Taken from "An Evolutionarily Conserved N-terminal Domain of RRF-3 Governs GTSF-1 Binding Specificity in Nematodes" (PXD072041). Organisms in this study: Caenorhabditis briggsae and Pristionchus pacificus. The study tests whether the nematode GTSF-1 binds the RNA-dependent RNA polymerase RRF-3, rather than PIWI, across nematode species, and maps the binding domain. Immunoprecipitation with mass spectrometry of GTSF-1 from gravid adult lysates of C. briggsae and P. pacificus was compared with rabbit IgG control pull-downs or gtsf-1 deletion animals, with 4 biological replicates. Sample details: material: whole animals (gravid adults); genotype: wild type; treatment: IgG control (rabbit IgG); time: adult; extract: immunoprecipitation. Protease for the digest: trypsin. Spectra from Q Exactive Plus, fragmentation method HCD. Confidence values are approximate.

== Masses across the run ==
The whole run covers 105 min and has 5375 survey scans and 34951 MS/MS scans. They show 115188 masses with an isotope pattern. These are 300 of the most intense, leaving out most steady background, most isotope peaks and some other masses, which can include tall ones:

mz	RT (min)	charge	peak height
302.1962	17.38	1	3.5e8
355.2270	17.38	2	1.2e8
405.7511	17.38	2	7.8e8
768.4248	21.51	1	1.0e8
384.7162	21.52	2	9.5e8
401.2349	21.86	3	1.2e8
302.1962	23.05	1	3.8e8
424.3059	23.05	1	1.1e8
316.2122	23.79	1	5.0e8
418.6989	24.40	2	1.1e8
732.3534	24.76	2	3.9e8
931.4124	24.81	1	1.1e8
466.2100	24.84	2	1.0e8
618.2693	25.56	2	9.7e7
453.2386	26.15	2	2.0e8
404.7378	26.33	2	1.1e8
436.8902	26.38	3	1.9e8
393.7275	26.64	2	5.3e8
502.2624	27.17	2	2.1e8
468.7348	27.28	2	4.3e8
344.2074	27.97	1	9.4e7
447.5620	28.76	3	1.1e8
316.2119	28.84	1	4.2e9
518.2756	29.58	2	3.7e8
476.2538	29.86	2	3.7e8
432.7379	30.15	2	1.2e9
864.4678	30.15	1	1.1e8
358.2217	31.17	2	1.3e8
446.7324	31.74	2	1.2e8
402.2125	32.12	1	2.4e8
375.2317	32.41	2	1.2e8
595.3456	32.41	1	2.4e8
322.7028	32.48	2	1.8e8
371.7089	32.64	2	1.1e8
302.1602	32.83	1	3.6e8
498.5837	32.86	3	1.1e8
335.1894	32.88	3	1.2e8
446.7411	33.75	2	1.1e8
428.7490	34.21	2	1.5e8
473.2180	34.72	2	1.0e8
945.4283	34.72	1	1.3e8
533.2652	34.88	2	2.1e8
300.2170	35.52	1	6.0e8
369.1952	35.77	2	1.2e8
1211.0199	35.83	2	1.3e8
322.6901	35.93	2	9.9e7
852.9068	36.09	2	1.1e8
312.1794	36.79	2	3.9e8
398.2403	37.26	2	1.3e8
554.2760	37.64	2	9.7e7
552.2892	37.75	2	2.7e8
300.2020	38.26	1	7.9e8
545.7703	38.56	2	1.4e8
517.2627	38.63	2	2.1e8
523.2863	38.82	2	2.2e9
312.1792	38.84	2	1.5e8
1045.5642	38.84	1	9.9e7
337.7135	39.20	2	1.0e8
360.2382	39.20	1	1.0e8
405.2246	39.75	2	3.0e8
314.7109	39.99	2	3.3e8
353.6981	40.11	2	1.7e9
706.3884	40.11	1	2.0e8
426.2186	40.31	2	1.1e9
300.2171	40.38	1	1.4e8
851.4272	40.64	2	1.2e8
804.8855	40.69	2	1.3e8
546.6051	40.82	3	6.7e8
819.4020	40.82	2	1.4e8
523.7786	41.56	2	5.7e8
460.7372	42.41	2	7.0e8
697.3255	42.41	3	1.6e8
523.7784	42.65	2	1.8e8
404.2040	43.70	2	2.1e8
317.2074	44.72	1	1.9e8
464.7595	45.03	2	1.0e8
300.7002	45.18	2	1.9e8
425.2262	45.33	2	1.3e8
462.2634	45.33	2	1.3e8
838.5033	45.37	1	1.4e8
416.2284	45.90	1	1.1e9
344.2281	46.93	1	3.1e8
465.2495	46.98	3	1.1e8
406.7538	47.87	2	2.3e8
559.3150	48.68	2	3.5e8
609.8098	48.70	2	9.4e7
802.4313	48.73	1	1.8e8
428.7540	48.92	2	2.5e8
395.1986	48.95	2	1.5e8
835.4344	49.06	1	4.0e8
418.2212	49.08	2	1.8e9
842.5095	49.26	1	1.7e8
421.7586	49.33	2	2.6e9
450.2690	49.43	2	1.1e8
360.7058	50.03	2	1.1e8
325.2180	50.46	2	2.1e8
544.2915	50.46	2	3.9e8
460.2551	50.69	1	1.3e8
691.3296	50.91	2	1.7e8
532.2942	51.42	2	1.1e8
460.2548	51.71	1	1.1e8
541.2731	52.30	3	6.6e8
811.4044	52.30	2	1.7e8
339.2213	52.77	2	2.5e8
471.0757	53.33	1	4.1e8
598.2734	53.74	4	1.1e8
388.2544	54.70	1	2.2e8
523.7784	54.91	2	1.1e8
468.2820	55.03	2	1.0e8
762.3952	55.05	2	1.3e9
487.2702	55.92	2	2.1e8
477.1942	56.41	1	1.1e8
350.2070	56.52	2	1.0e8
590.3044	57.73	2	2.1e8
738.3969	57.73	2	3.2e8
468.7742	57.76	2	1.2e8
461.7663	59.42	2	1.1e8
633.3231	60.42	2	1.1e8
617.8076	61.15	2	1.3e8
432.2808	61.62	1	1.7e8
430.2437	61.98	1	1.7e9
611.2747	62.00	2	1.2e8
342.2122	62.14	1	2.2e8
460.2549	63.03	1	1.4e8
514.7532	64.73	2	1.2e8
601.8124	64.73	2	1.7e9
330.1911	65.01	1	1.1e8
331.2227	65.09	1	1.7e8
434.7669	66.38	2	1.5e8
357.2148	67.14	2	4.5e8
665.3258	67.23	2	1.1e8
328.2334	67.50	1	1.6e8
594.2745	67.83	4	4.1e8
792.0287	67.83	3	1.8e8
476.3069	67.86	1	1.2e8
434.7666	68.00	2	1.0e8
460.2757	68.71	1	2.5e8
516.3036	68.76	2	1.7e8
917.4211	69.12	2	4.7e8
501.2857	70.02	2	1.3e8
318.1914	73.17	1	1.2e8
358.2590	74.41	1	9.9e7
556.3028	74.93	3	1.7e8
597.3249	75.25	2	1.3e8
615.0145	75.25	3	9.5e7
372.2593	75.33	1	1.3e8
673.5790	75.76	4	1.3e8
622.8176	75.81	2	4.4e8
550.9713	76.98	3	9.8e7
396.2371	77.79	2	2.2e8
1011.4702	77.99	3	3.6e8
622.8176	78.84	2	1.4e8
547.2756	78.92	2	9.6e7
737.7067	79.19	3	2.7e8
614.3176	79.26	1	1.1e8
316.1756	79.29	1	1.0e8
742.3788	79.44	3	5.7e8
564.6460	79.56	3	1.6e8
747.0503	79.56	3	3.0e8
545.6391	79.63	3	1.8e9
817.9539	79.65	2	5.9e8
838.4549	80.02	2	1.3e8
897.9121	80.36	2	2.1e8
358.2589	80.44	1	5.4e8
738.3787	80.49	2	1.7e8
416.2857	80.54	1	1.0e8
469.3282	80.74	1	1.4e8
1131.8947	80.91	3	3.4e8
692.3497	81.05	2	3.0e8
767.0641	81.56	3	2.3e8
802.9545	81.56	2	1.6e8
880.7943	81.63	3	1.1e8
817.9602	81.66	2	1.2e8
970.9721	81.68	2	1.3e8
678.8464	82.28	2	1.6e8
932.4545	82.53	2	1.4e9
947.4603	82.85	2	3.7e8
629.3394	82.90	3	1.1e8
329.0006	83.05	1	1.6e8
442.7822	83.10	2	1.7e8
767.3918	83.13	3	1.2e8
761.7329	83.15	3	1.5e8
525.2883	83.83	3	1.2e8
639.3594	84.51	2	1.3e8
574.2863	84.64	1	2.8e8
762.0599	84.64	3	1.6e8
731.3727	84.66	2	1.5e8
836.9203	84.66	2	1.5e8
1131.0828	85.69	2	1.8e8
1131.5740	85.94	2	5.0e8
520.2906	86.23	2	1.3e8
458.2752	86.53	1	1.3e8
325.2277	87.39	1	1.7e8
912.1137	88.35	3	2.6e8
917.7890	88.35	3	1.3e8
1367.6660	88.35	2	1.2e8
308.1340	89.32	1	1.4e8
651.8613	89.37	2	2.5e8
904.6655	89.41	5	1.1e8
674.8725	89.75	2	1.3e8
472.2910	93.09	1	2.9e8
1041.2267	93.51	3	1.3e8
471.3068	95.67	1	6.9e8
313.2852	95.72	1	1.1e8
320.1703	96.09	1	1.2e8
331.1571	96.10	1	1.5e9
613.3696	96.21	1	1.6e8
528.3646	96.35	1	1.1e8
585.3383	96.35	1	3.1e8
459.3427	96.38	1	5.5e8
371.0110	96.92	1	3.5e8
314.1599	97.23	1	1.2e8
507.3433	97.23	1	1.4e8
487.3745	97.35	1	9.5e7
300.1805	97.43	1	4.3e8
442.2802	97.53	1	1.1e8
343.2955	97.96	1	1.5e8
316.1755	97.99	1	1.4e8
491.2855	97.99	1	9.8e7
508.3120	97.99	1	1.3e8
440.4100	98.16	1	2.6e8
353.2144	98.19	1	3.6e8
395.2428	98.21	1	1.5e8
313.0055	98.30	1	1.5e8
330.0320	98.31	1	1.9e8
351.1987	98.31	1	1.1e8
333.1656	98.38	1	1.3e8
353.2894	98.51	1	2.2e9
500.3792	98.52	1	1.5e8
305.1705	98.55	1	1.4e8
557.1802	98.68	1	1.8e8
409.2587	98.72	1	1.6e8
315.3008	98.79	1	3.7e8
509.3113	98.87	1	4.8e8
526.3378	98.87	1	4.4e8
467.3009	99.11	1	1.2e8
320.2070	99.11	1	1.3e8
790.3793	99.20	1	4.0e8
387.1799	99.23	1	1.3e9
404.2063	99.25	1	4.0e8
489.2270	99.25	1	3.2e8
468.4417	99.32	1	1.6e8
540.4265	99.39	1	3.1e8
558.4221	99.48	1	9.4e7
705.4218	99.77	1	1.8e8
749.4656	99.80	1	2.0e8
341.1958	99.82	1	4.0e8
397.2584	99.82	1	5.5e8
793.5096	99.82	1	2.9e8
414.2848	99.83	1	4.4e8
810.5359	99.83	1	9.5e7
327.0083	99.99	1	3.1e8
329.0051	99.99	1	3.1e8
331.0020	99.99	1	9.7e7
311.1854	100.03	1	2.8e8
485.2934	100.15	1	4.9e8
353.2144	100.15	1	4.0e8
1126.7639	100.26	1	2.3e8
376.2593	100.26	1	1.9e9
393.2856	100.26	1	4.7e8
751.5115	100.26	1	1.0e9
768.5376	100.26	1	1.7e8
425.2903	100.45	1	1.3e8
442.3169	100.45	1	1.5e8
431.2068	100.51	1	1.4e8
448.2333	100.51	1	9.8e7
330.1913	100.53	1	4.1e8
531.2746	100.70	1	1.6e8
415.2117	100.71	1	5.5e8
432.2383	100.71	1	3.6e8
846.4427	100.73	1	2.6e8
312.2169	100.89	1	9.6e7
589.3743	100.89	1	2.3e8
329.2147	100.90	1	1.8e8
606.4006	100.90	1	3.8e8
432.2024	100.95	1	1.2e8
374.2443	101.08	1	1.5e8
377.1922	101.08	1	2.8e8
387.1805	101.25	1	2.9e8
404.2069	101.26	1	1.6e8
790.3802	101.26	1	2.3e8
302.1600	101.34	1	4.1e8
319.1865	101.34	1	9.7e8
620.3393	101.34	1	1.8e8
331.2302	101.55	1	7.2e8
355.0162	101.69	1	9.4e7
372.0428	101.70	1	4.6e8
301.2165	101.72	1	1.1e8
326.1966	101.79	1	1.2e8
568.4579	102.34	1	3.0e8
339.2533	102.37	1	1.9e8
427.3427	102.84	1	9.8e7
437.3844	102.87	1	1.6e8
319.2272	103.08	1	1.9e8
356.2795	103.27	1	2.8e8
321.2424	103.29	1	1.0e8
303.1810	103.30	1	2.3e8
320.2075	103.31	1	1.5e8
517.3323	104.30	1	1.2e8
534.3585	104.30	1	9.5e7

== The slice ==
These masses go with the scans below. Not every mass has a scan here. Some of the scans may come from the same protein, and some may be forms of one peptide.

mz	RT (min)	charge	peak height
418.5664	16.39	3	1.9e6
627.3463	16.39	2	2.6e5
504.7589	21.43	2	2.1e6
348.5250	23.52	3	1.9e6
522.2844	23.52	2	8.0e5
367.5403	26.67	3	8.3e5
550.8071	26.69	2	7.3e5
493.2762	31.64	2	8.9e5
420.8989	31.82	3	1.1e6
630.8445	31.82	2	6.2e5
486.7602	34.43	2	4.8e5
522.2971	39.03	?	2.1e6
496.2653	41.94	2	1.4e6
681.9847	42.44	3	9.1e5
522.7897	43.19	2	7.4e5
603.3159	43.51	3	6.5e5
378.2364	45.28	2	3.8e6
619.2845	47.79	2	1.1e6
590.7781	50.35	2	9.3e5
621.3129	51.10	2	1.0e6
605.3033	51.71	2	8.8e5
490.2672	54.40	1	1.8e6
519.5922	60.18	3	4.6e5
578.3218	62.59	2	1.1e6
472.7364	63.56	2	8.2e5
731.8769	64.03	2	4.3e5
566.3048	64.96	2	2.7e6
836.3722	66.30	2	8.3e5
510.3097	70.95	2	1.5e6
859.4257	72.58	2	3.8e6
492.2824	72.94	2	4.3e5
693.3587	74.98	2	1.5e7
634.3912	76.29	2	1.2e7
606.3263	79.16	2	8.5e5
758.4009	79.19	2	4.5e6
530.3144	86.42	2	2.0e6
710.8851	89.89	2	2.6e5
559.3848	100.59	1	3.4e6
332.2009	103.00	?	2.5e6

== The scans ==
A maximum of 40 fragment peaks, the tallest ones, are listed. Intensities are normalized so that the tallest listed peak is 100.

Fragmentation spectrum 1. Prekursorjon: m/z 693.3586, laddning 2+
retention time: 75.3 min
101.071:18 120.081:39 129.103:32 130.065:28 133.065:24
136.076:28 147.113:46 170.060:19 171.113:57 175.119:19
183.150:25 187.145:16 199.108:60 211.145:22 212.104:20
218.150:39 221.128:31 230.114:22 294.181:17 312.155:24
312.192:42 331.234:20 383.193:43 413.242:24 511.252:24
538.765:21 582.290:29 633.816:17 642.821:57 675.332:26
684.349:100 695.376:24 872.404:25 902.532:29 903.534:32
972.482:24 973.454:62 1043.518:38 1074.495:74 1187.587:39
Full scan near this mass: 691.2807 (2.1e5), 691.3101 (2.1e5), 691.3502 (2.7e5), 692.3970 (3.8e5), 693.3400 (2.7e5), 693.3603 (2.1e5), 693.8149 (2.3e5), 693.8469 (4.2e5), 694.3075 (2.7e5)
Plausible peptides:
1) QTIANYIASNYK [0.99]
Matched peaks:
- y1, 147.113
- y4, 511.252
- y5, 582.290
- y6, 695.376
- y8, 972.482
- y9, 1043.518
- b2, 230.114
- y1-H2O, 129.103
- b2-H2O, 212.104
- a1, 101.071
- precursor-H2O^2, 684.349
- imm Y, 136.076

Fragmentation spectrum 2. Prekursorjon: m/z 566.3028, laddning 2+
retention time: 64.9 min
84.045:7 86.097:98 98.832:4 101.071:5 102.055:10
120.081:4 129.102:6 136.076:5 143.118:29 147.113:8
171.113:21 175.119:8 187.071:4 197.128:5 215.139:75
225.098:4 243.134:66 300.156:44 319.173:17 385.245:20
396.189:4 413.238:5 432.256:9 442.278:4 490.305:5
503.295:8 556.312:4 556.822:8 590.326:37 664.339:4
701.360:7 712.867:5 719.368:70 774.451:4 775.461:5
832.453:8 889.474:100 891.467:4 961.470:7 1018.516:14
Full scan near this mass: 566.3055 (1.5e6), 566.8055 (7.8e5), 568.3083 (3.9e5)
Plausible peptides:
1) LEGIESALGSR [0.99]
Matched peaks:
- y1, 175.119
- y3, 319.173
- y4, 432.256
- y5, 503.295
- y6, 590.326
- y7, 719.368
- y8, 832.453
- y9, 889.474
- y10, 1018.516
- b2, 243.134
- b3, 300.156
- b4, 413.238
- y7-H2O, 701.360
- a2, 215.139
- a4, 385.245
- int. GI-CO, 143.118
- int. GI, 171.113
- int. EG, 187.071
- imm E-H2O, 84.045
- imm L/I, 86.097
- imm E, 102.055

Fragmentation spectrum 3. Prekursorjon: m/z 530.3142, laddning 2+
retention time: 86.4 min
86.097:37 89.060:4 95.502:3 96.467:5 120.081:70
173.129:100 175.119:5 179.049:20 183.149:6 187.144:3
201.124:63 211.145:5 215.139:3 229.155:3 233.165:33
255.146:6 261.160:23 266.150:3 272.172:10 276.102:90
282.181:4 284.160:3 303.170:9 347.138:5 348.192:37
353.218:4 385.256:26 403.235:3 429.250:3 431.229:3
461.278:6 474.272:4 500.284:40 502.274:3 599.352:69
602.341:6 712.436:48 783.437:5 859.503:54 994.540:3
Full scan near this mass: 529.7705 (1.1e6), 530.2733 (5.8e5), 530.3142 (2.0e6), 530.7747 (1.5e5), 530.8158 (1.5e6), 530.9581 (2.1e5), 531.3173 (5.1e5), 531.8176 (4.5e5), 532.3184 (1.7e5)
Plausible peptides:
1) SLFLVDLPR [0.99]
Matched peaks:
- y1, 175.119
- y2, 272.172
- y3, 385.256
- y4, 500.284
- y5, 599.352
- y6, 712.436
- y7, 859.503
- b2, 201.124
- b3, 348.192
- b4, 461.278
- y2-NH3, 255.146
- a2, 173.129
- int. LP-CO, 183.149
- int. LP, 211.145
- int. LF-CO, 233.165
- int. LF, 261.160
- imm L/I, 86.097
- imm F, 120.081

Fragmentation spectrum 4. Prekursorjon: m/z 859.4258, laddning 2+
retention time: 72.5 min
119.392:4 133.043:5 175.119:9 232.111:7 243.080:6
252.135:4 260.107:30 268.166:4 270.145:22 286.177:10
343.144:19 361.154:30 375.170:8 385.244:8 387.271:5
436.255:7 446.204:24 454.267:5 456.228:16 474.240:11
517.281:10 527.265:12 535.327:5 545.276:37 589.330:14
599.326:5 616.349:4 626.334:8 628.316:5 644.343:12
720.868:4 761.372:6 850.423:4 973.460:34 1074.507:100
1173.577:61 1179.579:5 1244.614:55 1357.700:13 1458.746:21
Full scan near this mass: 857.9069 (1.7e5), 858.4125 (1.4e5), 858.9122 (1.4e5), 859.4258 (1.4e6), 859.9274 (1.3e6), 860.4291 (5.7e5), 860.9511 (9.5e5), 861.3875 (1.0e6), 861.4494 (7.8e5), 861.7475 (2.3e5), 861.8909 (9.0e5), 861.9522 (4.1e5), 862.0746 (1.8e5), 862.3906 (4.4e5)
Plausible peptides:
1) VC[Carbamidomethyl]TLAVTDPGDSDIVR [0.99]
Matched peaks:
- y1, 175.119
- y3, 387.271
- y5, 589.330
- y7, 761.372
- y9, 973.460
- y10, 1074.507
- y11, 1173.577
- y12, 1244.614
- y13, 1357.700
- y14, 1458.746
- b2, 260.107
- b3, 361.154
- b4, 474.240
- b5, 545.276
- b6, 644.343
- y14-H2O^2, 720.868
- b3-H2O, 343.144
- b4-H2O, 456.228
- b5-H2O, 527.265
- b6-H2O, 626.334
- a2, 232.111
- a5, 517.281
- a6, 616.349
- precursor-H2O^2, 850.423
- int. TLA-H2O, 268.166
- int. TLA, 286.177
- int. C[Carbamidomethyl]TL, 375.170
- int. TLAV, 385.244
- int. C[Carbamidomethyl]TLA, 446.204
- imm C(cam), 133.043

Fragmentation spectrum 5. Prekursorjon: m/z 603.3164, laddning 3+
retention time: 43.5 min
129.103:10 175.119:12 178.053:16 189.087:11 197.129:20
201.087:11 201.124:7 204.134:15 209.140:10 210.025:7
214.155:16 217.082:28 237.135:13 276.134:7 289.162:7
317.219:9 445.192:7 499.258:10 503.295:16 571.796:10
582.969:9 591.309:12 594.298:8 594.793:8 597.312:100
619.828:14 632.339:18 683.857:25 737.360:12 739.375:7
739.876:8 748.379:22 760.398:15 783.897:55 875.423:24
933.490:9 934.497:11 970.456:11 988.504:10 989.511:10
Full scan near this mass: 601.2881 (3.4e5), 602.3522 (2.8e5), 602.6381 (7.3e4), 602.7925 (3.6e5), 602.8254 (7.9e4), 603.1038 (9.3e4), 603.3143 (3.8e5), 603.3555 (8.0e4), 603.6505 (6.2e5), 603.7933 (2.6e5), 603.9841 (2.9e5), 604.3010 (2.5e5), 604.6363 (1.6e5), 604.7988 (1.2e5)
Plausible peptides:
1) QLAEQQIREEEHIGK [0.98]
Matched peaks:
- y2, 204.134
- y3, 317.219
- y8^2, 499.258
- y10^2, 619.828
- y11^2, 683.857
- y12^2, 748.379
- y13^2, 783.897
- y1-H2O, 129.103
- y12-H2O^2, 739.375
- b12-H2O^2, 737.360
- a2, 214.155
- precursor-H2O^3, 597.312
- int. AE, 201.087
- y12-H2O^2 isotope, 739.876
Likely co-fragmented peptide: TDLDQETLNR/2 at m/z 602.80, with y1 175.119, b2 217.082, y2 289.162, b4 445.192, y4 503.295, y5 632.339, y6 760.398, y7 875.423, y8 988.504

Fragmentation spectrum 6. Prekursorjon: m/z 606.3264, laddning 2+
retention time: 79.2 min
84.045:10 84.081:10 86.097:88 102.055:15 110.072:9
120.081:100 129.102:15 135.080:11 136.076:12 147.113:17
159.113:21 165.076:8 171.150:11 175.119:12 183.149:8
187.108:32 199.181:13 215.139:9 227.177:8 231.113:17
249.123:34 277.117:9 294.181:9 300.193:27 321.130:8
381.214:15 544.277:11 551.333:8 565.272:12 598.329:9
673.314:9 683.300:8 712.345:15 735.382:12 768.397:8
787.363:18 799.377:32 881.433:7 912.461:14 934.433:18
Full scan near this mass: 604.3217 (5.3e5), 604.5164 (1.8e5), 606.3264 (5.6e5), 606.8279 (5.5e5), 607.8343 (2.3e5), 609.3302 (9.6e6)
Plausible peptides:
1) SVLLSFGSM[Oxidation]VR [0.99]
Matched peaks:
- y1, 175.119
- y5, 565.272
- y6, 712.345
- y7, 799.377
- y8, 912.461
- b2, 187.108
- b3, 300.193
- y7-CH4SO, 735.382
- a2, 159.113
- int. LL-CO, 199.181
- int. LL, 227.177
- imm L/I, 86.097
- imm F, 120.081

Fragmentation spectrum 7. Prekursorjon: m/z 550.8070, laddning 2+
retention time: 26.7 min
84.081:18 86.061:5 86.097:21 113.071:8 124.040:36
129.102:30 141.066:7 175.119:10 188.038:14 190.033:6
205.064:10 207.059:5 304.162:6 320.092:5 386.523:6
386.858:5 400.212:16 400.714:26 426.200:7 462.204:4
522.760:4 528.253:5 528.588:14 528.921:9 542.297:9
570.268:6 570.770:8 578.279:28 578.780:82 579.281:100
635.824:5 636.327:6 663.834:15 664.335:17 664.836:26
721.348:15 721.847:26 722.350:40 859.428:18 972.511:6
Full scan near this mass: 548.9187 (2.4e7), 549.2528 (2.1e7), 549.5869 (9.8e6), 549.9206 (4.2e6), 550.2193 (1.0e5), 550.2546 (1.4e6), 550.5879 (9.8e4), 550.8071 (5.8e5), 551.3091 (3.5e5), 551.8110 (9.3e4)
Plausible peptides:
1) KINAQLEER [0.90]
Matched peaks:
- y1, 175.119
- y2, 304.162
- y7, 859.428
- y8, 972.511
- precursor-NH3^2, 542.297
- imm K-NH3, 84.081
- imm L/I, 86.097

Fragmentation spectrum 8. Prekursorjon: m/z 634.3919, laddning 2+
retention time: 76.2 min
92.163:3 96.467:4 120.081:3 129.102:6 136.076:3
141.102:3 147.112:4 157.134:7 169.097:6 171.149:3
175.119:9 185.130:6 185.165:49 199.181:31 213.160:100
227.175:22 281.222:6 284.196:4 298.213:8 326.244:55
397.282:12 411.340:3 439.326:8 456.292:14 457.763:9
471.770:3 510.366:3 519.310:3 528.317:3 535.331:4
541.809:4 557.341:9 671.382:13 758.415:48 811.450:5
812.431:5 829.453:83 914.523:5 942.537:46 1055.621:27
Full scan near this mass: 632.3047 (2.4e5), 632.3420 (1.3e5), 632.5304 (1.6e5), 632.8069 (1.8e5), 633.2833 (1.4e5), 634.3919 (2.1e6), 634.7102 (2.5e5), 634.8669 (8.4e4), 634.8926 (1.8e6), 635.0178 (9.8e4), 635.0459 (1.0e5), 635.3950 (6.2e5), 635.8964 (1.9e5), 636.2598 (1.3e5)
Plausible peptides:
1) LVIIASNTPALR [0.99]
Matched peaks:
- y1, 175.119
- y4, 456.292
- y5, 557.341
- y6, 671.382
- y7, 758.415
- y8, 829.453
- y9, 942.537
- y9^2, 471.770
- y10, 1055.621
- y10^2, 528.317
- b2, 213.160
- b3, 326.244
- b4, 439.326
- b5, 510.366
- y8-H2O, 811.450
- y8-NH3, 812.431
- y10-H2O^2, 519.310
- a2, 185.165
- int. PA-CO, 141.102
- int. IA-CO, 157.134
- int. PA, 169.097
- int. IA, 185.130
- int. II-CO, 199.181
- int. II, 227.175
- int. IIA, 298.213
- int. VIIA, 397.282

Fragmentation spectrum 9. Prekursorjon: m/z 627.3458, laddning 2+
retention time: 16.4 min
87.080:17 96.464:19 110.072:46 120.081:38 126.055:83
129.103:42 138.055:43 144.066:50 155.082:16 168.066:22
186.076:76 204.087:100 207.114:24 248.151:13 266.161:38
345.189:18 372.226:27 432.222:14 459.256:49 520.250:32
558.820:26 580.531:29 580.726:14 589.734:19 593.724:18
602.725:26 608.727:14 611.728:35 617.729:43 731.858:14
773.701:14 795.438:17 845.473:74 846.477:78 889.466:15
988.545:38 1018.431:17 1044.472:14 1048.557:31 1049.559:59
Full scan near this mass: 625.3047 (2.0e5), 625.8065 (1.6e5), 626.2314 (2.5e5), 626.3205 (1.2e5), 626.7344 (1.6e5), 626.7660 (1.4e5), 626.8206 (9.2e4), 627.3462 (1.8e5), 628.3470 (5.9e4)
Plausible peptides:
1) HKVESTIPQSK [0.90]
Matched peaks:
- y4, 459.256
- y8, 889.466
- y9, 988.545
- y10^2, 558.820
- b2, 266.161
- b7, 795.438
- y1-H2O, 129.103
- b2-H2O, 248.151
- imm H, 110.072

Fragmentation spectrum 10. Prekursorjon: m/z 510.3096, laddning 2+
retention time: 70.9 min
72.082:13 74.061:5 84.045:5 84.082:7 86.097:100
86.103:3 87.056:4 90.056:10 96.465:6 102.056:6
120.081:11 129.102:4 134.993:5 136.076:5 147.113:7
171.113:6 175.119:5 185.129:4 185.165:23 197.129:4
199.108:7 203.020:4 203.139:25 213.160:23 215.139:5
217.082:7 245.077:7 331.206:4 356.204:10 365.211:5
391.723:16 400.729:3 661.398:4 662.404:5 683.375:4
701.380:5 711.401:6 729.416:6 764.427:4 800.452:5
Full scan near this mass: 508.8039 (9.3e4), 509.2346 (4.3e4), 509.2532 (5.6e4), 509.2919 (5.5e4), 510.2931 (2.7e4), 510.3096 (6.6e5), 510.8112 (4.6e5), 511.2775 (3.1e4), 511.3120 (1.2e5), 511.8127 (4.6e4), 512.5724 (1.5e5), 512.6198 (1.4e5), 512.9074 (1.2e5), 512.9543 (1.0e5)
Plausible peptides: none found

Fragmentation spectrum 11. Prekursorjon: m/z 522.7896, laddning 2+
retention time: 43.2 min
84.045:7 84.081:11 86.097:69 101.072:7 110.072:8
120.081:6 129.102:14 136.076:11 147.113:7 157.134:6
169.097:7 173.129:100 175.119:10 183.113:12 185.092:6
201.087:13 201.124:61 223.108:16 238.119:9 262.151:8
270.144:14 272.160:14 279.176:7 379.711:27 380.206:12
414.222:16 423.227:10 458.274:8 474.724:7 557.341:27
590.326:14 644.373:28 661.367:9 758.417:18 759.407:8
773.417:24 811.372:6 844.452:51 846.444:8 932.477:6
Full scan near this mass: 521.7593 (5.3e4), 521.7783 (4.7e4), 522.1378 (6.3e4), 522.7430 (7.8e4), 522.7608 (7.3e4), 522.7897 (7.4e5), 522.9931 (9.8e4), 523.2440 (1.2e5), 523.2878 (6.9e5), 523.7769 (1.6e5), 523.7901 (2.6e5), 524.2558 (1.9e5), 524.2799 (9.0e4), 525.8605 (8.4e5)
Plausible peptides:
1) SLAESPVVSR [0.99]
Matched peaks:
- y1, 175.119
- y2, 262.151
- y5, 557.341
- y5^2, 279.176
- y6, 644.373
- y7, 773.417
- y8, 844.452
- b2, 201.124
- b3, 272.160
- y8-NH3^2, 414.222
- b2-H2O, 183.113
- a2, 173.129
- int. SP, 185.092
- int. AE, 201.087
- imm E-H2O, 84.045
- imm L/I, 86.097

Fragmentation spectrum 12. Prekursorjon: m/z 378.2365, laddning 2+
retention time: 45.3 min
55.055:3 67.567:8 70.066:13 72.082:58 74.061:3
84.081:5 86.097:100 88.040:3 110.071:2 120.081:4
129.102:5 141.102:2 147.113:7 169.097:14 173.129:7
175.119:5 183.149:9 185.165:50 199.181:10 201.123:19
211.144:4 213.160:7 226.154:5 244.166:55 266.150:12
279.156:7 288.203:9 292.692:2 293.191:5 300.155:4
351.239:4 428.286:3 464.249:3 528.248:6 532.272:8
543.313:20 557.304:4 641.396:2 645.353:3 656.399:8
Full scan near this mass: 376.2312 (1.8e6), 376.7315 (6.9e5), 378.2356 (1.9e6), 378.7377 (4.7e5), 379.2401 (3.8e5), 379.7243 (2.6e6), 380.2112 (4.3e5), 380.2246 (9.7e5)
Plausible peptides:
1) VIDAIPK [0.98]
Matched peaks:
- y1, 147.113
- y2, 244.166
- y4, 428.286
- y5, 543.313
- y6, 656.399
- b2, 213.160
- y1-H2O, 129.102
- y2-H2O, 226.154
- a2, 185.165
- int. IP-CO, 183.149
- int. IP, 211.144
- int. IDA, 300.155
- imm P, 70.066
- imm V, 72.082
- imm K-NH3, 84.081
- imm L/I, 86.097
- imm D, 88.040

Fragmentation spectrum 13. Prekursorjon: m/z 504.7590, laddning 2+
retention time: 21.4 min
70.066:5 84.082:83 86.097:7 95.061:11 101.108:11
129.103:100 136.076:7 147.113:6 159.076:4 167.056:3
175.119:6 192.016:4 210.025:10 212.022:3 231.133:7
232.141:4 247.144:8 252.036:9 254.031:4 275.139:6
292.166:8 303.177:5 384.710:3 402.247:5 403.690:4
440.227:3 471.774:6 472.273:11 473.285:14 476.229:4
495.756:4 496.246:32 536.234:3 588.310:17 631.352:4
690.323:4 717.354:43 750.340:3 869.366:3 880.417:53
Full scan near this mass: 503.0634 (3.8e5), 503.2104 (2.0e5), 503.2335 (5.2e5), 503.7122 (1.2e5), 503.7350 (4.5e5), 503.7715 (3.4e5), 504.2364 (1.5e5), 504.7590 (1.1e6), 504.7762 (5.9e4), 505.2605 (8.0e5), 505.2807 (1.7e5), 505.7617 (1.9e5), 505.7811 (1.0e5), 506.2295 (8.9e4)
Plausible peptides:
1) KYVAEDQR [0.65]
2) KYIQDGER [0.05]
Matched peaks, assuming the first:
- y1, 175.119
- y2, 303.177
- y6, 717.354
- y7, 880.417
- b2, 292.166
- b2-NH3, 275.139
- a1, 101.108
- precursor-H2O^2, 495.756
- precursor-NH3^2, 496.246
- imm K-NH3, 84.082
- imm Y, 136.076

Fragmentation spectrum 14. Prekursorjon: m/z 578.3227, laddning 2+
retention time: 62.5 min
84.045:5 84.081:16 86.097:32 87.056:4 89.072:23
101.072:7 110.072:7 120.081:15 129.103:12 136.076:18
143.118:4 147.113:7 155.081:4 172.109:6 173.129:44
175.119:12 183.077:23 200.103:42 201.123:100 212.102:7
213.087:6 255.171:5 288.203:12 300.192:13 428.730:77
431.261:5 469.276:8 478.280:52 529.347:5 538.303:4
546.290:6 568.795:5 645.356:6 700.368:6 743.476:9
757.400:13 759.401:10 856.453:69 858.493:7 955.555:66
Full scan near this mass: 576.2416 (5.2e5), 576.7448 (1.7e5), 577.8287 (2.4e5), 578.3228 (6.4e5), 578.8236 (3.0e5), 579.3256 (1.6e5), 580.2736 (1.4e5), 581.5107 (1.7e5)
Plausible peptides:
1) SIVPNVDVNAK [0.99]
Matched peaks:
- y1, 147.113
- y4, 431.261
- y5, 546.290
- y6, 645.356
- y7, 759.401
- y8, 856.453
- y8^2, 428.730
- b2, 201.123
- b3, 300.192
- y1-H2O, 129.103
- a2, 173.129
- int. PN, 212.102
- imm K-NH3, 84.081
- imm L/I, 86.097
- imm N, 87.056

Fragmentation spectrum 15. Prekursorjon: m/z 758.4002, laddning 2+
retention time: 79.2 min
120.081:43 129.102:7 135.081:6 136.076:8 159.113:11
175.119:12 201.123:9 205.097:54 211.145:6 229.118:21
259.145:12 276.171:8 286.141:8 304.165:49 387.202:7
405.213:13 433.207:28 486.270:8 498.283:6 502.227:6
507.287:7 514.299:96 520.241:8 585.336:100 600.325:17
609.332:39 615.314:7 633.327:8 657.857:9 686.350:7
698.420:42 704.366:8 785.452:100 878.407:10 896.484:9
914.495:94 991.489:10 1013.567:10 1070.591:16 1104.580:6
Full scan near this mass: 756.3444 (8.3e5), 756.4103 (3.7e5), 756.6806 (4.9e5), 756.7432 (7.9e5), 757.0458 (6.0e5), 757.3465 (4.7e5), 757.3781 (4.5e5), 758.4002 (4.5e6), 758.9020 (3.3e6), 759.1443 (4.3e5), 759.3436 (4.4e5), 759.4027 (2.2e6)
Plausible peptides:
1) SNPLLINAMETANK [0.90]
Matched peaks:
- y8, 878.407
- y9, 991.489
- y10, 1104.580
- y11^2, 609.332
- y12^2, 657.857
- y1-H2O, 129.102
- y11-H2O^2, 600.325
- b5-H2O, 507.287

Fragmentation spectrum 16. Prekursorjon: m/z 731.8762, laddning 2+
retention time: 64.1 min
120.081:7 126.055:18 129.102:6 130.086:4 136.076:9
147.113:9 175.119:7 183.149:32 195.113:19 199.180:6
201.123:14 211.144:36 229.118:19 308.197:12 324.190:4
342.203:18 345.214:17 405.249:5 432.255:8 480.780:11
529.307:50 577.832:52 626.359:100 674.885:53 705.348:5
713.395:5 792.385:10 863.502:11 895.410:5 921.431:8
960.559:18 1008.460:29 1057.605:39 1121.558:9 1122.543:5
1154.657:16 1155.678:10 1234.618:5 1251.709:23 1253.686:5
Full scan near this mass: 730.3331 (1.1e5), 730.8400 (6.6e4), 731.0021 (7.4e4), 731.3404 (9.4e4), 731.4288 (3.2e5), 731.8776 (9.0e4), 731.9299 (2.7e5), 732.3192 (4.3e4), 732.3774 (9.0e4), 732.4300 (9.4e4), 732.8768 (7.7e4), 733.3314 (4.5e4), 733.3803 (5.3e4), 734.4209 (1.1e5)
Plausible peptides:
1) EVLLSESSEGLSGR [0.99]
Matched peaks:
- y1, 175.119
- y4, 432.255
- y7, 705.348
- y8, 792.385
- y9, 921.431
- y10, 1008.460
- y11, 1121.558
- y12, 1234.618
- b2, 229.118
- b3, 342.203
- b3-H2O, 324.190
- a2, 201.123

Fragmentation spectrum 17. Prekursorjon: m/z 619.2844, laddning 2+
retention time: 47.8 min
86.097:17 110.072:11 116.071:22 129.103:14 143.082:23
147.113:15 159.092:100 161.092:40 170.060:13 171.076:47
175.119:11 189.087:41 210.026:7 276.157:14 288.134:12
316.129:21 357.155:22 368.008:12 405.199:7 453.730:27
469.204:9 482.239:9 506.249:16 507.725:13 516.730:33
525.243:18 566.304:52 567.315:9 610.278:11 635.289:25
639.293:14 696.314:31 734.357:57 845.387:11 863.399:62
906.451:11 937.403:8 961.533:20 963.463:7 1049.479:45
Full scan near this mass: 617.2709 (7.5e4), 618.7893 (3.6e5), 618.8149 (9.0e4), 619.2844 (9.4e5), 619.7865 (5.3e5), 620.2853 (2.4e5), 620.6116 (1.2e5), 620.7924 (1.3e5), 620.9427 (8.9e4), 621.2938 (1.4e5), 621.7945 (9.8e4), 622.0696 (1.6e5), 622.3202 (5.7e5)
Plausible peptides:
1) STWEVETEEK [0.99]
Matched peaks:
- y1, 147.113
- y2, 276.157
- y3, 405.199
- y4, 506.249
- y5, 635.289
- y6, 734.357
- y7, 863.399
- y8, 1049.479
- y8^2, 525.243
- b2, 189.087
- y1-H2O, 129.103
- y7-H2O, 845.387
- y8-NH3^2, 516.730
- b2-H2O, 171.076
- b3-H2O, 357.155
- a2, 161.092
- precursor-H2O^2, 610.278
- int. TW, 288.134
- int. WE, 316.129
- imm W, 159.092

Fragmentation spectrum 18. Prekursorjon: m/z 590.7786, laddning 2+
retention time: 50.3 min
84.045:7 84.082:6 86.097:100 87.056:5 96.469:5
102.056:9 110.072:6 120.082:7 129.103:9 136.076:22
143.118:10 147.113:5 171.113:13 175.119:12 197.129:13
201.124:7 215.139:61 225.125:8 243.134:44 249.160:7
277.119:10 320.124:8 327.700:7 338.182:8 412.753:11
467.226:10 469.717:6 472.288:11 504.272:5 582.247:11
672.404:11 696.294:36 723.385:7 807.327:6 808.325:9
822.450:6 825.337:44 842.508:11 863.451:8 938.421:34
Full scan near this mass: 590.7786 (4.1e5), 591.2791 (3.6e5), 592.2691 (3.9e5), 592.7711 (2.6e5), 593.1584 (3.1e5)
Plausible peptides:
1) ELLENDEYR [0.99]
Matched peaks:
- y1, 175.119
- y2, 338.182
- y3, 467.226
- y4, 582.247
- y5, 696.294
- y6, 825.337
- y7, 938.421
- y7^2, 469.717
- b2, 243.134
- y6-H2O, 807.327
- b2-H2O, 225.125
- a1, 102.056
- a2, 215.139
- imm E-H2O, 84.045
- imm L/I, 86.097
- imm N, 87.056
- imm Y, 136.076

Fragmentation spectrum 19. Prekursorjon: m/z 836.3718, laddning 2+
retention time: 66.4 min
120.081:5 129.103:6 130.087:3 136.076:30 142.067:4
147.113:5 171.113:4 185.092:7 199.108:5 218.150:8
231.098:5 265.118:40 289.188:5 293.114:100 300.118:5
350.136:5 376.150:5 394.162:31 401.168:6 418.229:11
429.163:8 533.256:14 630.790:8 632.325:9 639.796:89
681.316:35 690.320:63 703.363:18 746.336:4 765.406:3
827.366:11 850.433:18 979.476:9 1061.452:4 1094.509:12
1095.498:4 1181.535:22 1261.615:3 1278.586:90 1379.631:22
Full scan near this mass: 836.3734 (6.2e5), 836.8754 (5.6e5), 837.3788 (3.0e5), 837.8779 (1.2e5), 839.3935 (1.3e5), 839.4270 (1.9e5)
Plausible peptides:
1) YETPSDEFAVDEAAK [0.99]
Matched peaks:
- y1, 147.113
- y2, 218.150
- y3, 289.188
- y4, 418.229
- y5, 533.256
- y6, 632.325
- y7, 703.363
- y8, 850.433
- y9, 979.476
- y10, 1094.509
- y11, 1181.535
- y12, 1278.586
- y12^2, 639.796
- y13, 1379.631
- y13^2, 690.320
- b2, 293.114
- b3, 394.162
- y1-H2O, 129.103
- y1-NH3, 130.087
- y12-H2O^2, 630.790
- y13-H2O^2, 681.316
- y14-NH3^2, 746.336
- b3-H2O, 376.150
- a2, 265.118
- precursor-H2O^2, 827.366
- int. AV, 171.113
- int. PS, 185.092
- int. TP, 199.108
- int. ET, 231.098
- int. PSD, 300.118
- int. TPSD, 401.168
- int. PSDE, 429.163
- imm F, 120.081
- imm Y, 136.076

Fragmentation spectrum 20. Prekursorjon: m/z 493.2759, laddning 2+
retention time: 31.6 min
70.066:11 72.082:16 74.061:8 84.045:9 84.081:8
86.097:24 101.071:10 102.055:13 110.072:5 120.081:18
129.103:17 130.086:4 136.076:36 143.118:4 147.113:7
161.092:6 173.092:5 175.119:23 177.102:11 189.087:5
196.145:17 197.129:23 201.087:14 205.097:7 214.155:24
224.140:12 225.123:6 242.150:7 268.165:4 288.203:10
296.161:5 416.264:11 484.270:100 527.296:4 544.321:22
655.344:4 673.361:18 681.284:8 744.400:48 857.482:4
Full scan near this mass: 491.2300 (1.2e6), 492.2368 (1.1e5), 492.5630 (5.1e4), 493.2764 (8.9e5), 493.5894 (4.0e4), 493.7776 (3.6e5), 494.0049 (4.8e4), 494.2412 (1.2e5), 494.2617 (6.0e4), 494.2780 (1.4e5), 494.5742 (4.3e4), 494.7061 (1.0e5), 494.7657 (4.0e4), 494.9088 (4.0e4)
Plausible peptides:
1) QLAEQQIR [0.99]
Matched peaks:
- y1, 175.119
- y2, 288.203
- y3, 416.264
- y4, 544.321
- y5, 673.361
- y6, 744.400
- y7, 857.482
- b2, 242.150
- y4-NH3, 527.296
- b2-H2O, 224.140
- b2-NH3, 225.123
- b3-NH3, 296.161
- a1, 101.071
- a2, 214.155
- precursor-H2O^2, 484.270
- int. AE-CO, 173.092
- int. AE, 201.087
- imm E-H2O, 84.045
- imm L/I, 86.097
- imm E, 102.055

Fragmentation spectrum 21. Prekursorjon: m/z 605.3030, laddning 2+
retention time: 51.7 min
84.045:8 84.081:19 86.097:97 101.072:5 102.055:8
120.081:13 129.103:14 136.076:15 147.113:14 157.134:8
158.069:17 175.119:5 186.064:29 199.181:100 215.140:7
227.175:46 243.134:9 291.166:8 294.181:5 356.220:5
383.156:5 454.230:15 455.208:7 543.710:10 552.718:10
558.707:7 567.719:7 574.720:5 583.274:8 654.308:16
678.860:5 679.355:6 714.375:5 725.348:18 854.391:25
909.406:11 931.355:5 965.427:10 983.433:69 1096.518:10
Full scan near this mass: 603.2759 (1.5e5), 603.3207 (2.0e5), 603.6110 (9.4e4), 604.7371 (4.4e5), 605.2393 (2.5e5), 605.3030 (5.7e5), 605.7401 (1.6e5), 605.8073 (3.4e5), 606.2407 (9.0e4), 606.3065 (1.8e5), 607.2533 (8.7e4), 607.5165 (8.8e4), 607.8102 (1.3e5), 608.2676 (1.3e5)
Plausible peptides:
1) LLEEAAEYGSK [0.99]
Matched peaks:
- y1, 147.113
- y3, 291.166
- y4, 454.230
- y5, 583.274
- y6, 654.308
- y7, 725.348
- y8, 854.391
- y9, 983.433
- y10, 1096.518
- b2, 227.175
- b3, 356.220
- y1-H2O, 129.103
- y9-H2O, 965.427
- a2, 199.181
- int. LE-CO, 215.140
- int. LE, 243.134
- imm E-H2O, 84.045
- imm K-NH3, 84.081
- imm L/I, 86.097
- imm E, 102.055
- imm Y, 136.076

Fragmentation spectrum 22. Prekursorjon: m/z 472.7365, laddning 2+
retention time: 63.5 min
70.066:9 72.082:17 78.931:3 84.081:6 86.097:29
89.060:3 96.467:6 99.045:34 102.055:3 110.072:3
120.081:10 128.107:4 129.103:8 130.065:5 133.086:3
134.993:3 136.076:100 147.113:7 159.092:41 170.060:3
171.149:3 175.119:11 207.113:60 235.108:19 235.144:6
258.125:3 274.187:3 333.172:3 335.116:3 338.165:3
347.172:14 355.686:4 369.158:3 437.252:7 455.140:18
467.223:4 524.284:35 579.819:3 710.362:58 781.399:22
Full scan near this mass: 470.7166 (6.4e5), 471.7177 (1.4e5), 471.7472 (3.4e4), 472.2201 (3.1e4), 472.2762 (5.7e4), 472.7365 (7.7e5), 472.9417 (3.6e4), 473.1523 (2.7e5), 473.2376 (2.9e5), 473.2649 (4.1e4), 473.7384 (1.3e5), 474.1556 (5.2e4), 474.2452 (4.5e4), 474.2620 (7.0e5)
Plausible peptides:
1) YAWSYVR [0.99]
Matched peaks:
- y1, 175.119
- y2, 274.187
- y3, 437.252
- y4, 524.284
- y5, 710.362
- y5^2, 355.686
- y6, 781.399
- b2, 235.108
- y5-NH3^2, 347.172
- a2, 207.113
- int. AW, 258.125
- imm V, 72.082
- imm Y, 136.076
- imm W, 159.092

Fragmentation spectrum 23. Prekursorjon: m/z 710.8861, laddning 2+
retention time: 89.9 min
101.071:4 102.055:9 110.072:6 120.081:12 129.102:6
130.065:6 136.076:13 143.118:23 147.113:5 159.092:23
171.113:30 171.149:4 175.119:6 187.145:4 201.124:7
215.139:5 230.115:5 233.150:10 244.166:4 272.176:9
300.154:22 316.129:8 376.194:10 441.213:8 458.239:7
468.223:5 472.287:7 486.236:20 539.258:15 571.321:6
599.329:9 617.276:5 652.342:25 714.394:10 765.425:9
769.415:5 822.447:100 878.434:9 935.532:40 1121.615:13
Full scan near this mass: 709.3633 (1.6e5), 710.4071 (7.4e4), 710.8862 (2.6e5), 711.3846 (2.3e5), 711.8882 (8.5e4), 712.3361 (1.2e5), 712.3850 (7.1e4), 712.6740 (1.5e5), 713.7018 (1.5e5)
Plausible peptides: no confident match

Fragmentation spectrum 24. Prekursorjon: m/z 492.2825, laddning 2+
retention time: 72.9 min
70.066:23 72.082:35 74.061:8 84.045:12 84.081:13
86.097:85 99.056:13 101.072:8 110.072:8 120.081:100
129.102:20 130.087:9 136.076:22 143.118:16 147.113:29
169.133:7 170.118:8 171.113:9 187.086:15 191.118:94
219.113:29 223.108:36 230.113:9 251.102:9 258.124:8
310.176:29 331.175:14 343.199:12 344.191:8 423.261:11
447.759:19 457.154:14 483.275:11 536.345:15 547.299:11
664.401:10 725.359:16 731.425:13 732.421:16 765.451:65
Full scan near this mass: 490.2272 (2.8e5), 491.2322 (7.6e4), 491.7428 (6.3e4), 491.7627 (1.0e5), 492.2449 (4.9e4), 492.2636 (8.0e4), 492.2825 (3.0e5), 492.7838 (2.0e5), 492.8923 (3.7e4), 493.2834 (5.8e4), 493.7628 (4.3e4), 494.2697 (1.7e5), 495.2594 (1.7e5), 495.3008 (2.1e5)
Plausible peptides:
1) AFTQLLYK [0.99]
Matched peaks:
- y1, 147.113
- y2, 310.176
- y3, 423.261
- y4, 536.345
- y5, 664.401
- y6, 765.451
- b2, 219.113
- y1-H2O, 129.102
- y1-NH3, 130.087
- y7-H2O^2, 447.759
- a2, 191.118
- precursor-H2O^2, 483.275
- int. TQ, 230.113
- int. TQL, 343.199
- imm T, 74.061
- imm Q-NH3, 84.045
- imm K-NH3, 84.081
- imm L/I, 86.097
- imm Q, 101.072
- imm F, 120.081
- imm Y, 136.076

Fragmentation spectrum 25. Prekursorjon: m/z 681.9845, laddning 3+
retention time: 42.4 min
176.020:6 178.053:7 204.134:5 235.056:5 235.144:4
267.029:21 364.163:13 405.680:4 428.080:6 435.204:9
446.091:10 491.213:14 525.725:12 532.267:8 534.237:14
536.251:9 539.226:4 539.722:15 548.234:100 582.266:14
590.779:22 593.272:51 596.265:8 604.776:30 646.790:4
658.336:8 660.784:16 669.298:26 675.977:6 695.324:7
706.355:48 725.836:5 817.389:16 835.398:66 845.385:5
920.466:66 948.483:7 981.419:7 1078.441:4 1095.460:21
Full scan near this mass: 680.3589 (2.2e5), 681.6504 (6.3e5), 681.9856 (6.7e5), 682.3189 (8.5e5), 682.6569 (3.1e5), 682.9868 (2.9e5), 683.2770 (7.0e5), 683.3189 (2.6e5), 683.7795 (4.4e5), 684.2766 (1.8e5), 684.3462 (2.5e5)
Plausible peptides:
1) TGVHHYN[Deamidated]GNNIELGTAC[Carbamidomethyl]GK picked at isotope +1 [0.85]
Matched peaks:
- y2, 204.134
- y3, 364.163
- y4, 435.204
- y5, 536.251
- y6, 593.272
- y7, 706.355
- y8, 835.398
- y9, 948.483
- b5, 532.267
- b6, 695.324
- b7^2, 405.680
- b9, 981.419
- b9^2, 491.213
- b10, 1095.460
- b10^2, 548.234
- b11^2, 604.776
- b12^2, 669.298
- b13^2, 725.836
- y8-H2O, 817.389
- b10-NH3, 1078.441
- b10-H2O^2, 539.226
- b10-NH3^2, 539.722
- b11-NH3^2, 596.265
- b12-NH3^2, 660.784
- precursor-NH3^3, 675.977

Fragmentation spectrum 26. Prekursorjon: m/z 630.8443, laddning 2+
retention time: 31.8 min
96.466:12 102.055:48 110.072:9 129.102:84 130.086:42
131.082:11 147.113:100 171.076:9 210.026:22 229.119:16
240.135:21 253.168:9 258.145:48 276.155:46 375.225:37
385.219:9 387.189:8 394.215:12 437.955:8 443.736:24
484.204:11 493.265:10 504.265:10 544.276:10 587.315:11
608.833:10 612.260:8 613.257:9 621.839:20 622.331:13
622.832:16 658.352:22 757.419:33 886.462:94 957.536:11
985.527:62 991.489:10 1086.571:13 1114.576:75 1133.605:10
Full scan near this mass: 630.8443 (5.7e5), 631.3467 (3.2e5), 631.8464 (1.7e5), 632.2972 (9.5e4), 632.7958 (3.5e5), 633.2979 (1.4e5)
Plausible peptides:
1) LRDTTAVEVEK [0.99]
Matched peaks:
- y1, 147.113
- y2, 276.155
- y3, 375.225
- y4, 504.265
- y9, 991.489
- b3, 385.219
- b5, 587.315
- b6, 658.352
- b7, 757.419
- b8, 886.462
- b8^2, 443.736
- b9, 985.527
- b9^2, 493.265
- b10, 1114.576
- y1-H2O, 129.102
- y1-NH3, 130.086
- y2-H2O, 258.145
- b2-NH3, 253.168
- a9, 957.536
- precursor-H2O^2, 621.839
- precursor-NH3^2, 622.331
- int. VE, 229.119
- imm E, 102.055
- precursor-NH3^2 isotope, 622.832

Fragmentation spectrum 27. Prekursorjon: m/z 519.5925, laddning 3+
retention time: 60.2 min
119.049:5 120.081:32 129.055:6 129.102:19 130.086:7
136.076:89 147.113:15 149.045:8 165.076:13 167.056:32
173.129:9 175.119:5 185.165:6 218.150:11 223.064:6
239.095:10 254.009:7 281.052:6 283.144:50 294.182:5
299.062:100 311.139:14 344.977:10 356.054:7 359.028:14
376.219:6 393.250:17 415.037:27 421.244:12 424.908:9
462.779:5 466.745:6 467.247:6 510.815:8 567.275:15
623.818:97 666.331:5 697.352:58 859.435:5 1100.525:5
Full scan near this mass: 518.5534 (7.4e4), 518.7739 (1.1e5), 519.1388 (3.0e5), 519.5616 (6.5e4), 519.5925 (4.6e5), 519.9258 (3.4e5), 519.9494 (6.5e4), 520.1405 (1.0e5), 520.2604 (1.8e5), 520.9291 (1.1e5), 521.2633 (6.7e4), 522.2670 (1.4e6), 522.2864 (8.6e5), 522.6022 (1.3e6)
Plausible peptides:
1) YFIERDDLESAAK [0.99]
Matched peaks:
- y1, 147.113
- y2, 218.150
- y4, 376.219
- y10^2, 567.275
- y11^2, 623.818
- y12^2, 697.352
- b2, 311.139
- y1-H2O, 129.102
- y1-NH3, 130.086
- a2, 283.144
- imm F, 120.081
- imm Y, 136.076

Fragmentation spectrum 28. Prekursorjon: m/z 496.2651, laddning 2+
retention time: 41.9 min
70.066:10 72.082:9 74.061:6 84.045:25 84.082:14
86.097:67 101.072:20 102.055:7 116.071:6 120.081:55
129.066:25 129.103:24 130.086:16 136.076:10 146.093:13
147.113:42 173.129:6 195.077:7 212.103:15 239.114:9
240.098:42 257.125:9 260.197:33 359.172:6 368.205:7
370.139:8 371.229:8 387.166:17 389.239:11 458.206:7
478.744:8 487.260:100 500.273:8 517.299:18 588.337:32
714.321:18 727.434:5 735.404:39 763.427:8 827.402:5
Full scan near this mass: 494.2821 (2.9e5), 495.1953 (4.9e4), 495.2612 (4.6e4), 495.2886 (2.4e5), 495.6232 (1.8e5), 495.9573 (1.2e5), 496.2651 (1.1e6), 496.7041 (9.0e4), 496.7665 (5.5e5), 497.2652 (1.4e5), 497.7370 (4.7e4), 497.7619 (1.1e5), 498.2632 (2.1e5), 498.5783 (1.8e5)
Plausible peptides:
1) QQFAQELK [0.99]
Matched peaks:
- y1, 147.113
- y2, 260.197
- y3, 389.239
- y4, 517.299
- y5, 588.337
- y6, 735.404
- y6^2, 368.205
- b2, 257.125
- y1-H2O, 129.103
- y1-NH3, 130.086
- y3-H2O, 371.229
- y4-NH3, 500.273
- b2-H2O, 239.114
- b2-NH3, 240.098
- b3-NH3, 387.166
- b4-NH3, 458.206
- b6-H2O, 714.321
- b7-H2O, 827.402
- a1, 101.072
- precursor-H2O^2, 487.260
- imm E-H2O, 84.045
- imm K-NH3, 84.082
- imm L/I, 86.097
- imm E, 102.055
- imm F, 120.081

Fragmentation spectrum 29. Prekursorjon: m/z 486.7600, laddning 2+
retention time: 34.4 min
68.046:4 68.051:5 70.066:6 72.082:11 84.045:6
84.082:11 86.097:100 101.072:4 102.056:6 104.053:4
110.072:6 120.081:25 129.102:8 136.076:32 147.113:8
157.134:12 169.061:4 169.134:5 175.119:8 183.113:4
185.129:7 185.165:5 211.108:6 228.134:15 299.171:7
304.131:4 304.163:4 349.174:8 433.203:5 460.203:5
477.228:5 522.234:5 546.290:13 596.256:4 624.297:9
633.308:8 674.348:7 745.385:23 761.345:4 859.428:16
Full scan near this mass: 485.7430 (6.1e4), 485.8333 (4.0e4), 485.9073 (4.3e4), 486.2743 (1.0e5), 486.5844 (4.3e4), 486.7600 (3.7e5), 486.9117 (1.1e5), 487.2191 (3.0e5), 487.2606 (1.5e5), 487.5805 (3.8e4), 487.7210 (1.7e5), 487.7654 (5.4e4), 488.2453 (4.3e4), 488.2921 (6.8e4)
Compared with scan 7, this peptide measures about 128.09 Da lighter. Shared peaks include that scan's y1, y2 and y7.
Plausible peptides:
1) INAQLEER [0.99]
Matched peaks:
- y1, 175.119
- y2, 304.163
- y3, 433.203
- y4, 546.290
- y5, 674.348
- y6, 745.385
- y7, 859.428
- b2, 228.134
- b3, 299.171
- b2-NH3, 211.108
- imm E-H2O, 84.045
- imm L/I, 86.097
- imm Q, 101.072
- imm E, 102.056

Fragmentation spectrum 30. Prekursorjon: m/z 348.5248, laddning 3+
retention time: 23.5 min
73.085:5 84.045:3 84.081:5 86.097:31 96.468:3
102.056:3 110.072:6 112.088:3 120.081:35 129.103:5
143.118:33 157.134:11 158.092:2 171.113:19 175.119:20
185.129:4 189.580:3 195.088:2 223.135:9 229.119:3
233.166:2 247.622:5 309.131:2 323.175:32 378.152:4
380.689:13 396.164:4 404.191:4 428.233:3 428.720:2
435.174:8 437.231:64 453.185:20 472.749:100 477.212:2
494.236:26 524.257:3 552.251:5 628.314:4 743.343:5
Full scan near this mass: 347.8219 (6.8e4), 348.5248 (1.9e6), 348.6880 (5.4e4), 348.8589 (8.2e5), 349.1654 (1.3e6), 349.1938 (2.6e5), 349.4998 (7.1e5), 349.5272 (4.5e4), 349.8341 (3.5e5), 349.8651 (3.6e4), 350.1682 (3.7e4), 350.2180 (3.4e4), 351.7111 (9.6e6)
Plausible peptides:
1) VALDAENRR [0.99]
Matched peaks:
- y1, 175.119
- y3^2, 223.135
- y5^2, 323.175
- y6^2, 380.689
- y7^2, 437.231
- y8^2, 472.749
- b2, 171.113
- y1-NH3, 158.092
- y3-NH3, 428.233
- y5-NH3, 628.314
- y6-NH3, 743.343
- y7-NH3^2, 428.720
- a2, 143.118
- int. AL-CO, 157.134
- int. AL, 185.129
- int. LD, 229.119
- imm E-H2O, 84.045
- imm L/I, 86.097
- imm E, 102.056
- imm R-NH3, 112.088
Likely co-fragmented peptide: HGNSGVFGDR/3 at m/z 349.17, with b2 195.088, b3 309.131, b4 396.164, b5 453.185, y4 494.236, b6 552.251

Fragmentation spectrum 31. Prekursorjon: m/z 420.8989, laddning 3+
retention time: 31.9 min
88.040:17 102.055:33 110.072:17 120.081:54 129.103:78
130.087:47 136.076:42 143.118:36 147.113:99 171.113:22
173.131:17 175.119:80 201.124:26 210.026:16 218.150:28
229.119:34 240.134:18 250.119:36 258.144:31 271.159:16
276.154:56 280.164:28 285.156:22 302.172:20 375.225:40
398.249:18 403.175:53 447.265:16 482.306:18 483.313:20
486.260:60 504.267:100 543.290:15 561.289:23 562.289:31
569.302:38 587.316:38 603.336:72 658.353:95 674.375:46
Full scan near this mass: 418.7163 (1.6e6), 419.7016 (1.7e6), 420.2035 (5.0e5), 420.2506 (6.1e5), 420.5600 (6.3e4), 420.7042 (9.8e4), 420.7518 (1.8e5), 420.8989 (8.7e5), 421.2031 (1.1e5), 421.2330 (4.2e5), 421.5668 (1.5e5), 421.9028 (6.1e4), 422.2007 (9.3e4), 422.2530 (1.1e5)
The same neutral mass as scan 26, in a different charge state and at about the same time. Shared peaks include that scan's b5, b6, y1, y2, y3 and y4.
Plausible peptides:
1) LRDTTAVEVEK [0.99]
Matched peaks:
- y1, 147.113
- y2, 276.154
- y3, 375.225
- y4, 504.267
- y5, 603.336
- y5^2, 302.172
- y6, 674.375
- b5, 587.316
- b6, 658.353
- y1-H2O, 129.103
- y1-NH3, 130.087
- y2-H2O, 258.144
- y4-H2O, 486.260
- b5-H2O, 569.302
- b5-H2O^2, 285.156
- int. AV-CO, 143.118
- int. AV, 171.113
- int. VE-CO, 201.124
- int. VE, 229.119
- imm D, 88.040
- imm E, 102.055

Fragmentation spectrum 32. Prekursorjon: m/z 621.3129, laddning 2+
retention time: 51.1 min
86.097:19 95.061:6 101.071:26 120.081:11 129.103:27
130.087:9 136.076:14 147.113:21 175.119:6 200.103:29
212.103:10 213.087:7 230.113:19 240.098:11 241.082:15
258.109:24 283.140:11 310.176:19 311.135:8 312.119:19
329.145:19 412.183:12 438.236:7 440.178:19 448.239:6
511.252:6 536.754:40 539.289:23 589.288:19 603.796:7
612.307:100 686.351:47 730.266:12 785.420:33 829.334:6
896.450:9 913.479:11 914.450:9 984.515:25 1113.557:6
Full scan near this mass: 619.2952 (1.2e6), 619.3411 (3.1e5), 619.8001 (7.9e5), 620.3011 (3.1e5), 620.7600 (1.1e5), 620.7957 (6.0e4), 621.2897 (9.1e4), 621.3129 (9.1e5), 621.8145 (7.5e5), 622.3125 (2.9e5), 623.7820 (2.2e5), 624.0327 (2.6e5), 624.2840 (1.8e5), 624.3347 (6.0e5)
Plausible peptides:
1) QEAQVFTQYK [0.99]
Matched peaks:
- y1, 147.113
- y2, 310.176
- y3, 438.236
- y5, 686.351
- y6, 785.420
- y7, 913.479
- y8, 984.515
- y9, 1113.557
- b2, 258.109
- b3, 329.145
- y1-H2O, 129.103
- y1-NH3, 130.087
- y7-NH3, 896.450
- y7-H2O^2, 448.239
- b2-H2O, 240.098
- b2-NH3, 241.082
- b3-H2O, 311.135
- b3-NH3, 312.119
- b4-NH3, 440.178
- a1, 101.071
- a2, 230.113
- precursor-H2O^2, 612.307
- int. AQ, 200.103
- imm F, 120.081
- imm Y, 136.076

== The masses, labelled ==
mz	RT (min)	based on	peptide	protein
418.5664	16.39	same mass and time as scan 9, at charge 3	HKVESTIPQSK	MICOS complex subunit MIC60 (A0A8R1U8J0)
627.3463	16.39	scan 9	HKVESTIPQSK	MICOS complex subunit MIC60 (A0A8R1U8J0)
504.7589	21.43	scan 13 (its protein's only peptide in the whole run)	KYVAEDQR (uncertain)	Uncharacterized protein (A0AAE9FHE0), if the peptide is right (rests on one peptide)
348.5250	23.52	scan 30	VALDAENRR	MICOS complex subunit MIC60 (A0A8R1U8J0)
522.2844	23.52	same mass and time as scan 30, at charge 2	VALDAENRR	MICOS complex subunit MIC60 (A0A8R1U8J0)
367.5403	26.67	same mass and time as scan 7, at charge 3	KINAQLEER	MICOS complex subunit MIC60 (A0A8R1U8J0)
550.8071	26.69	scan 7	KINAQLEER	MICOS complex subunit MIC60 (A0A8R1U8J0)
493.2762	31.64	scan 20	QLAEQQIR	MICOS complex subunit MIC60 (A0A8R1U8J0)
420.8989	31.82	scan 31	LRDTTAVEVEK	MICOS complex subunit MIC60 (A0A8R1U8J0)
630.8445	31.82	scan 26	LRDTTAVEVEK	MICOS complex subunit MIC60 (A0A8R1U8J0)
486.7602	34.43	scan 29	INAQLEER	MICOS complex subunit MIC60 (A0A8R1U8J0)
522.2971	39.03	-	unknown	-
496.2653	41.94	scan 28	QQFAQELK	MICOS complex subunit MIC60 (A0A8R1U8J0)
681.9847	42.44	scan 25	TGVHHYN[Deamidated]GNNIELGTAC[Carbamidomethyl]GK picked at isotope +1	rpl-30
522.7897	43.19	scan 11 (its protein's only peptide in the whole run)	SLAESPVVSR	Ribosomal protein (A0A8R1YEE4) (rests on one peptide)
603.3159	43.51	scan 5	QLAEQQIREEEHIGK	MICOS complex subunit MIC60 (A0A8R1U8J0)
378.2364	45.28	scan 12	VIDAIPK	MICOS complex subunit MIC60 (A0A8R1U8J0)
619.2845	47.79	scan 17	STWEVETEEK	MICOS complex subunit MIC60 (A0A8R1U8J0)
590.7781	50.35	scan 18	ELLENDEYR	glucuronosyltransferase (A0A2A6CYK2)
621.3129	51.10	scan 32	QEAQVFTQYK	MICOS complex subunit MIC60 (A0A8R1U8J0)
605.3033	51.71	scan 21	LLEEAAEYGSK	Npp-15 (A0A2A6CZN8)
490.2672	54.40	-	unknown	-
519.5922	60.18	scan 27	YFIERDDLESAAK	MICOS complex subunit MIC60 (A0A8R1U8J0)
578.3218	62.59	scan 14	SIVPNVDVNAK	MICOS complex subunit MIC60 (A0A8R1U8J0)
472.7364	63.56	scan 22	YAWSYVR	MICOS complex subunit MIC60 (A0A8R1U8J0)
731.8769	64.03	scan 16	EVLLSESSEGLSGR	Npp-15 (A0A2A6CZN8)
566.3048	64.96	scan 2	LEGIESALGSR	MICOS complex subunit MIC60 (A0A8R1U8J0)
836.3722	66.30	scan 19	YETPSDEFAVDEAAK	glucuronosyltransferase (A0A2A6CYK2)
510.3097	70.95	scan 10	unknown	-
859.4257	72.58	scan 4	VC[Carbamidomethyl]TLAVTDPGDSDIVR	rpl-30
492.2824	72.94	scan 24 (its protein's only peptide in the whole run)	AFTQLLYK	Ptc-1 (A0A2A6B3Y0) (rests on one peptide)
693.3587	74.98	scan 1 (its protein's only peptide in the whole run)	QTIANYIASNYK	His-24 (A0A2A6C4W4) (rests on one peptide)
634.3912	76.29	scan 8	LVIIASNTPALR	rpl-30
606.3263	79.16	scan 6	SVLLSFGSM[Oxidation]VR	glucuronosyltransferase (A0A2A6CYK2)
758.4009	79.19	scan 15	SNPLLINAMETANK	MICOS complex subunit MIC60 (A0A8R1U8J0)
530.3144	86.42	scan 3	SLFLVDLPR	MICOS complex subunit MIC60 (A0A8R1U8J0)
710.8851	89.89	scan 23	unknown	-
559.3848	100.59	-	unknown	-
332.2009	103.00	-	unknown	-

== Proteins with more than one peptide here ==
- Scans 2, 3, 5, 7, 9, 12, 14, 15, 17, 20, 22, 26, 27, 28, 29, 30, 31 and 32: 17 peptides of MICOS complex subunit MIC60 (WBGene00099172, A0A8R1U8J0, Pristionchus pacificus). These scans cover residues 209-219, 245-251, 299-307, 398-411, 428-437, 445-463, 489-503, 527-537, 544-553, 606-625, 694-709 and 733-745 of its 791 residues.
- Scans 4, 8 and 25: 3 peptides of Large ribosomal subunit protein eL30 (rpl-30, A6YMR1, Pristionchus pacificus). These scans cover residues 42-53, 66-84 and 88-103 of its 110 residues.
- Scans 6, 18 and 19: 3 peptides of glucuronosyltransferase (WBGene00104234, A0A2A6CYK2, Pristionchus pacificus). These scans cover residues 261-271, 299-313 and 398-406 of its 709 residues.
- Scans 16 and 21: 2 peptides of Npp-15 (WBGene00111316, A0A2A6CZN8, Pristionchus pacificus). These scans cover residues 22-35 and 589-599 of its 1036 residues.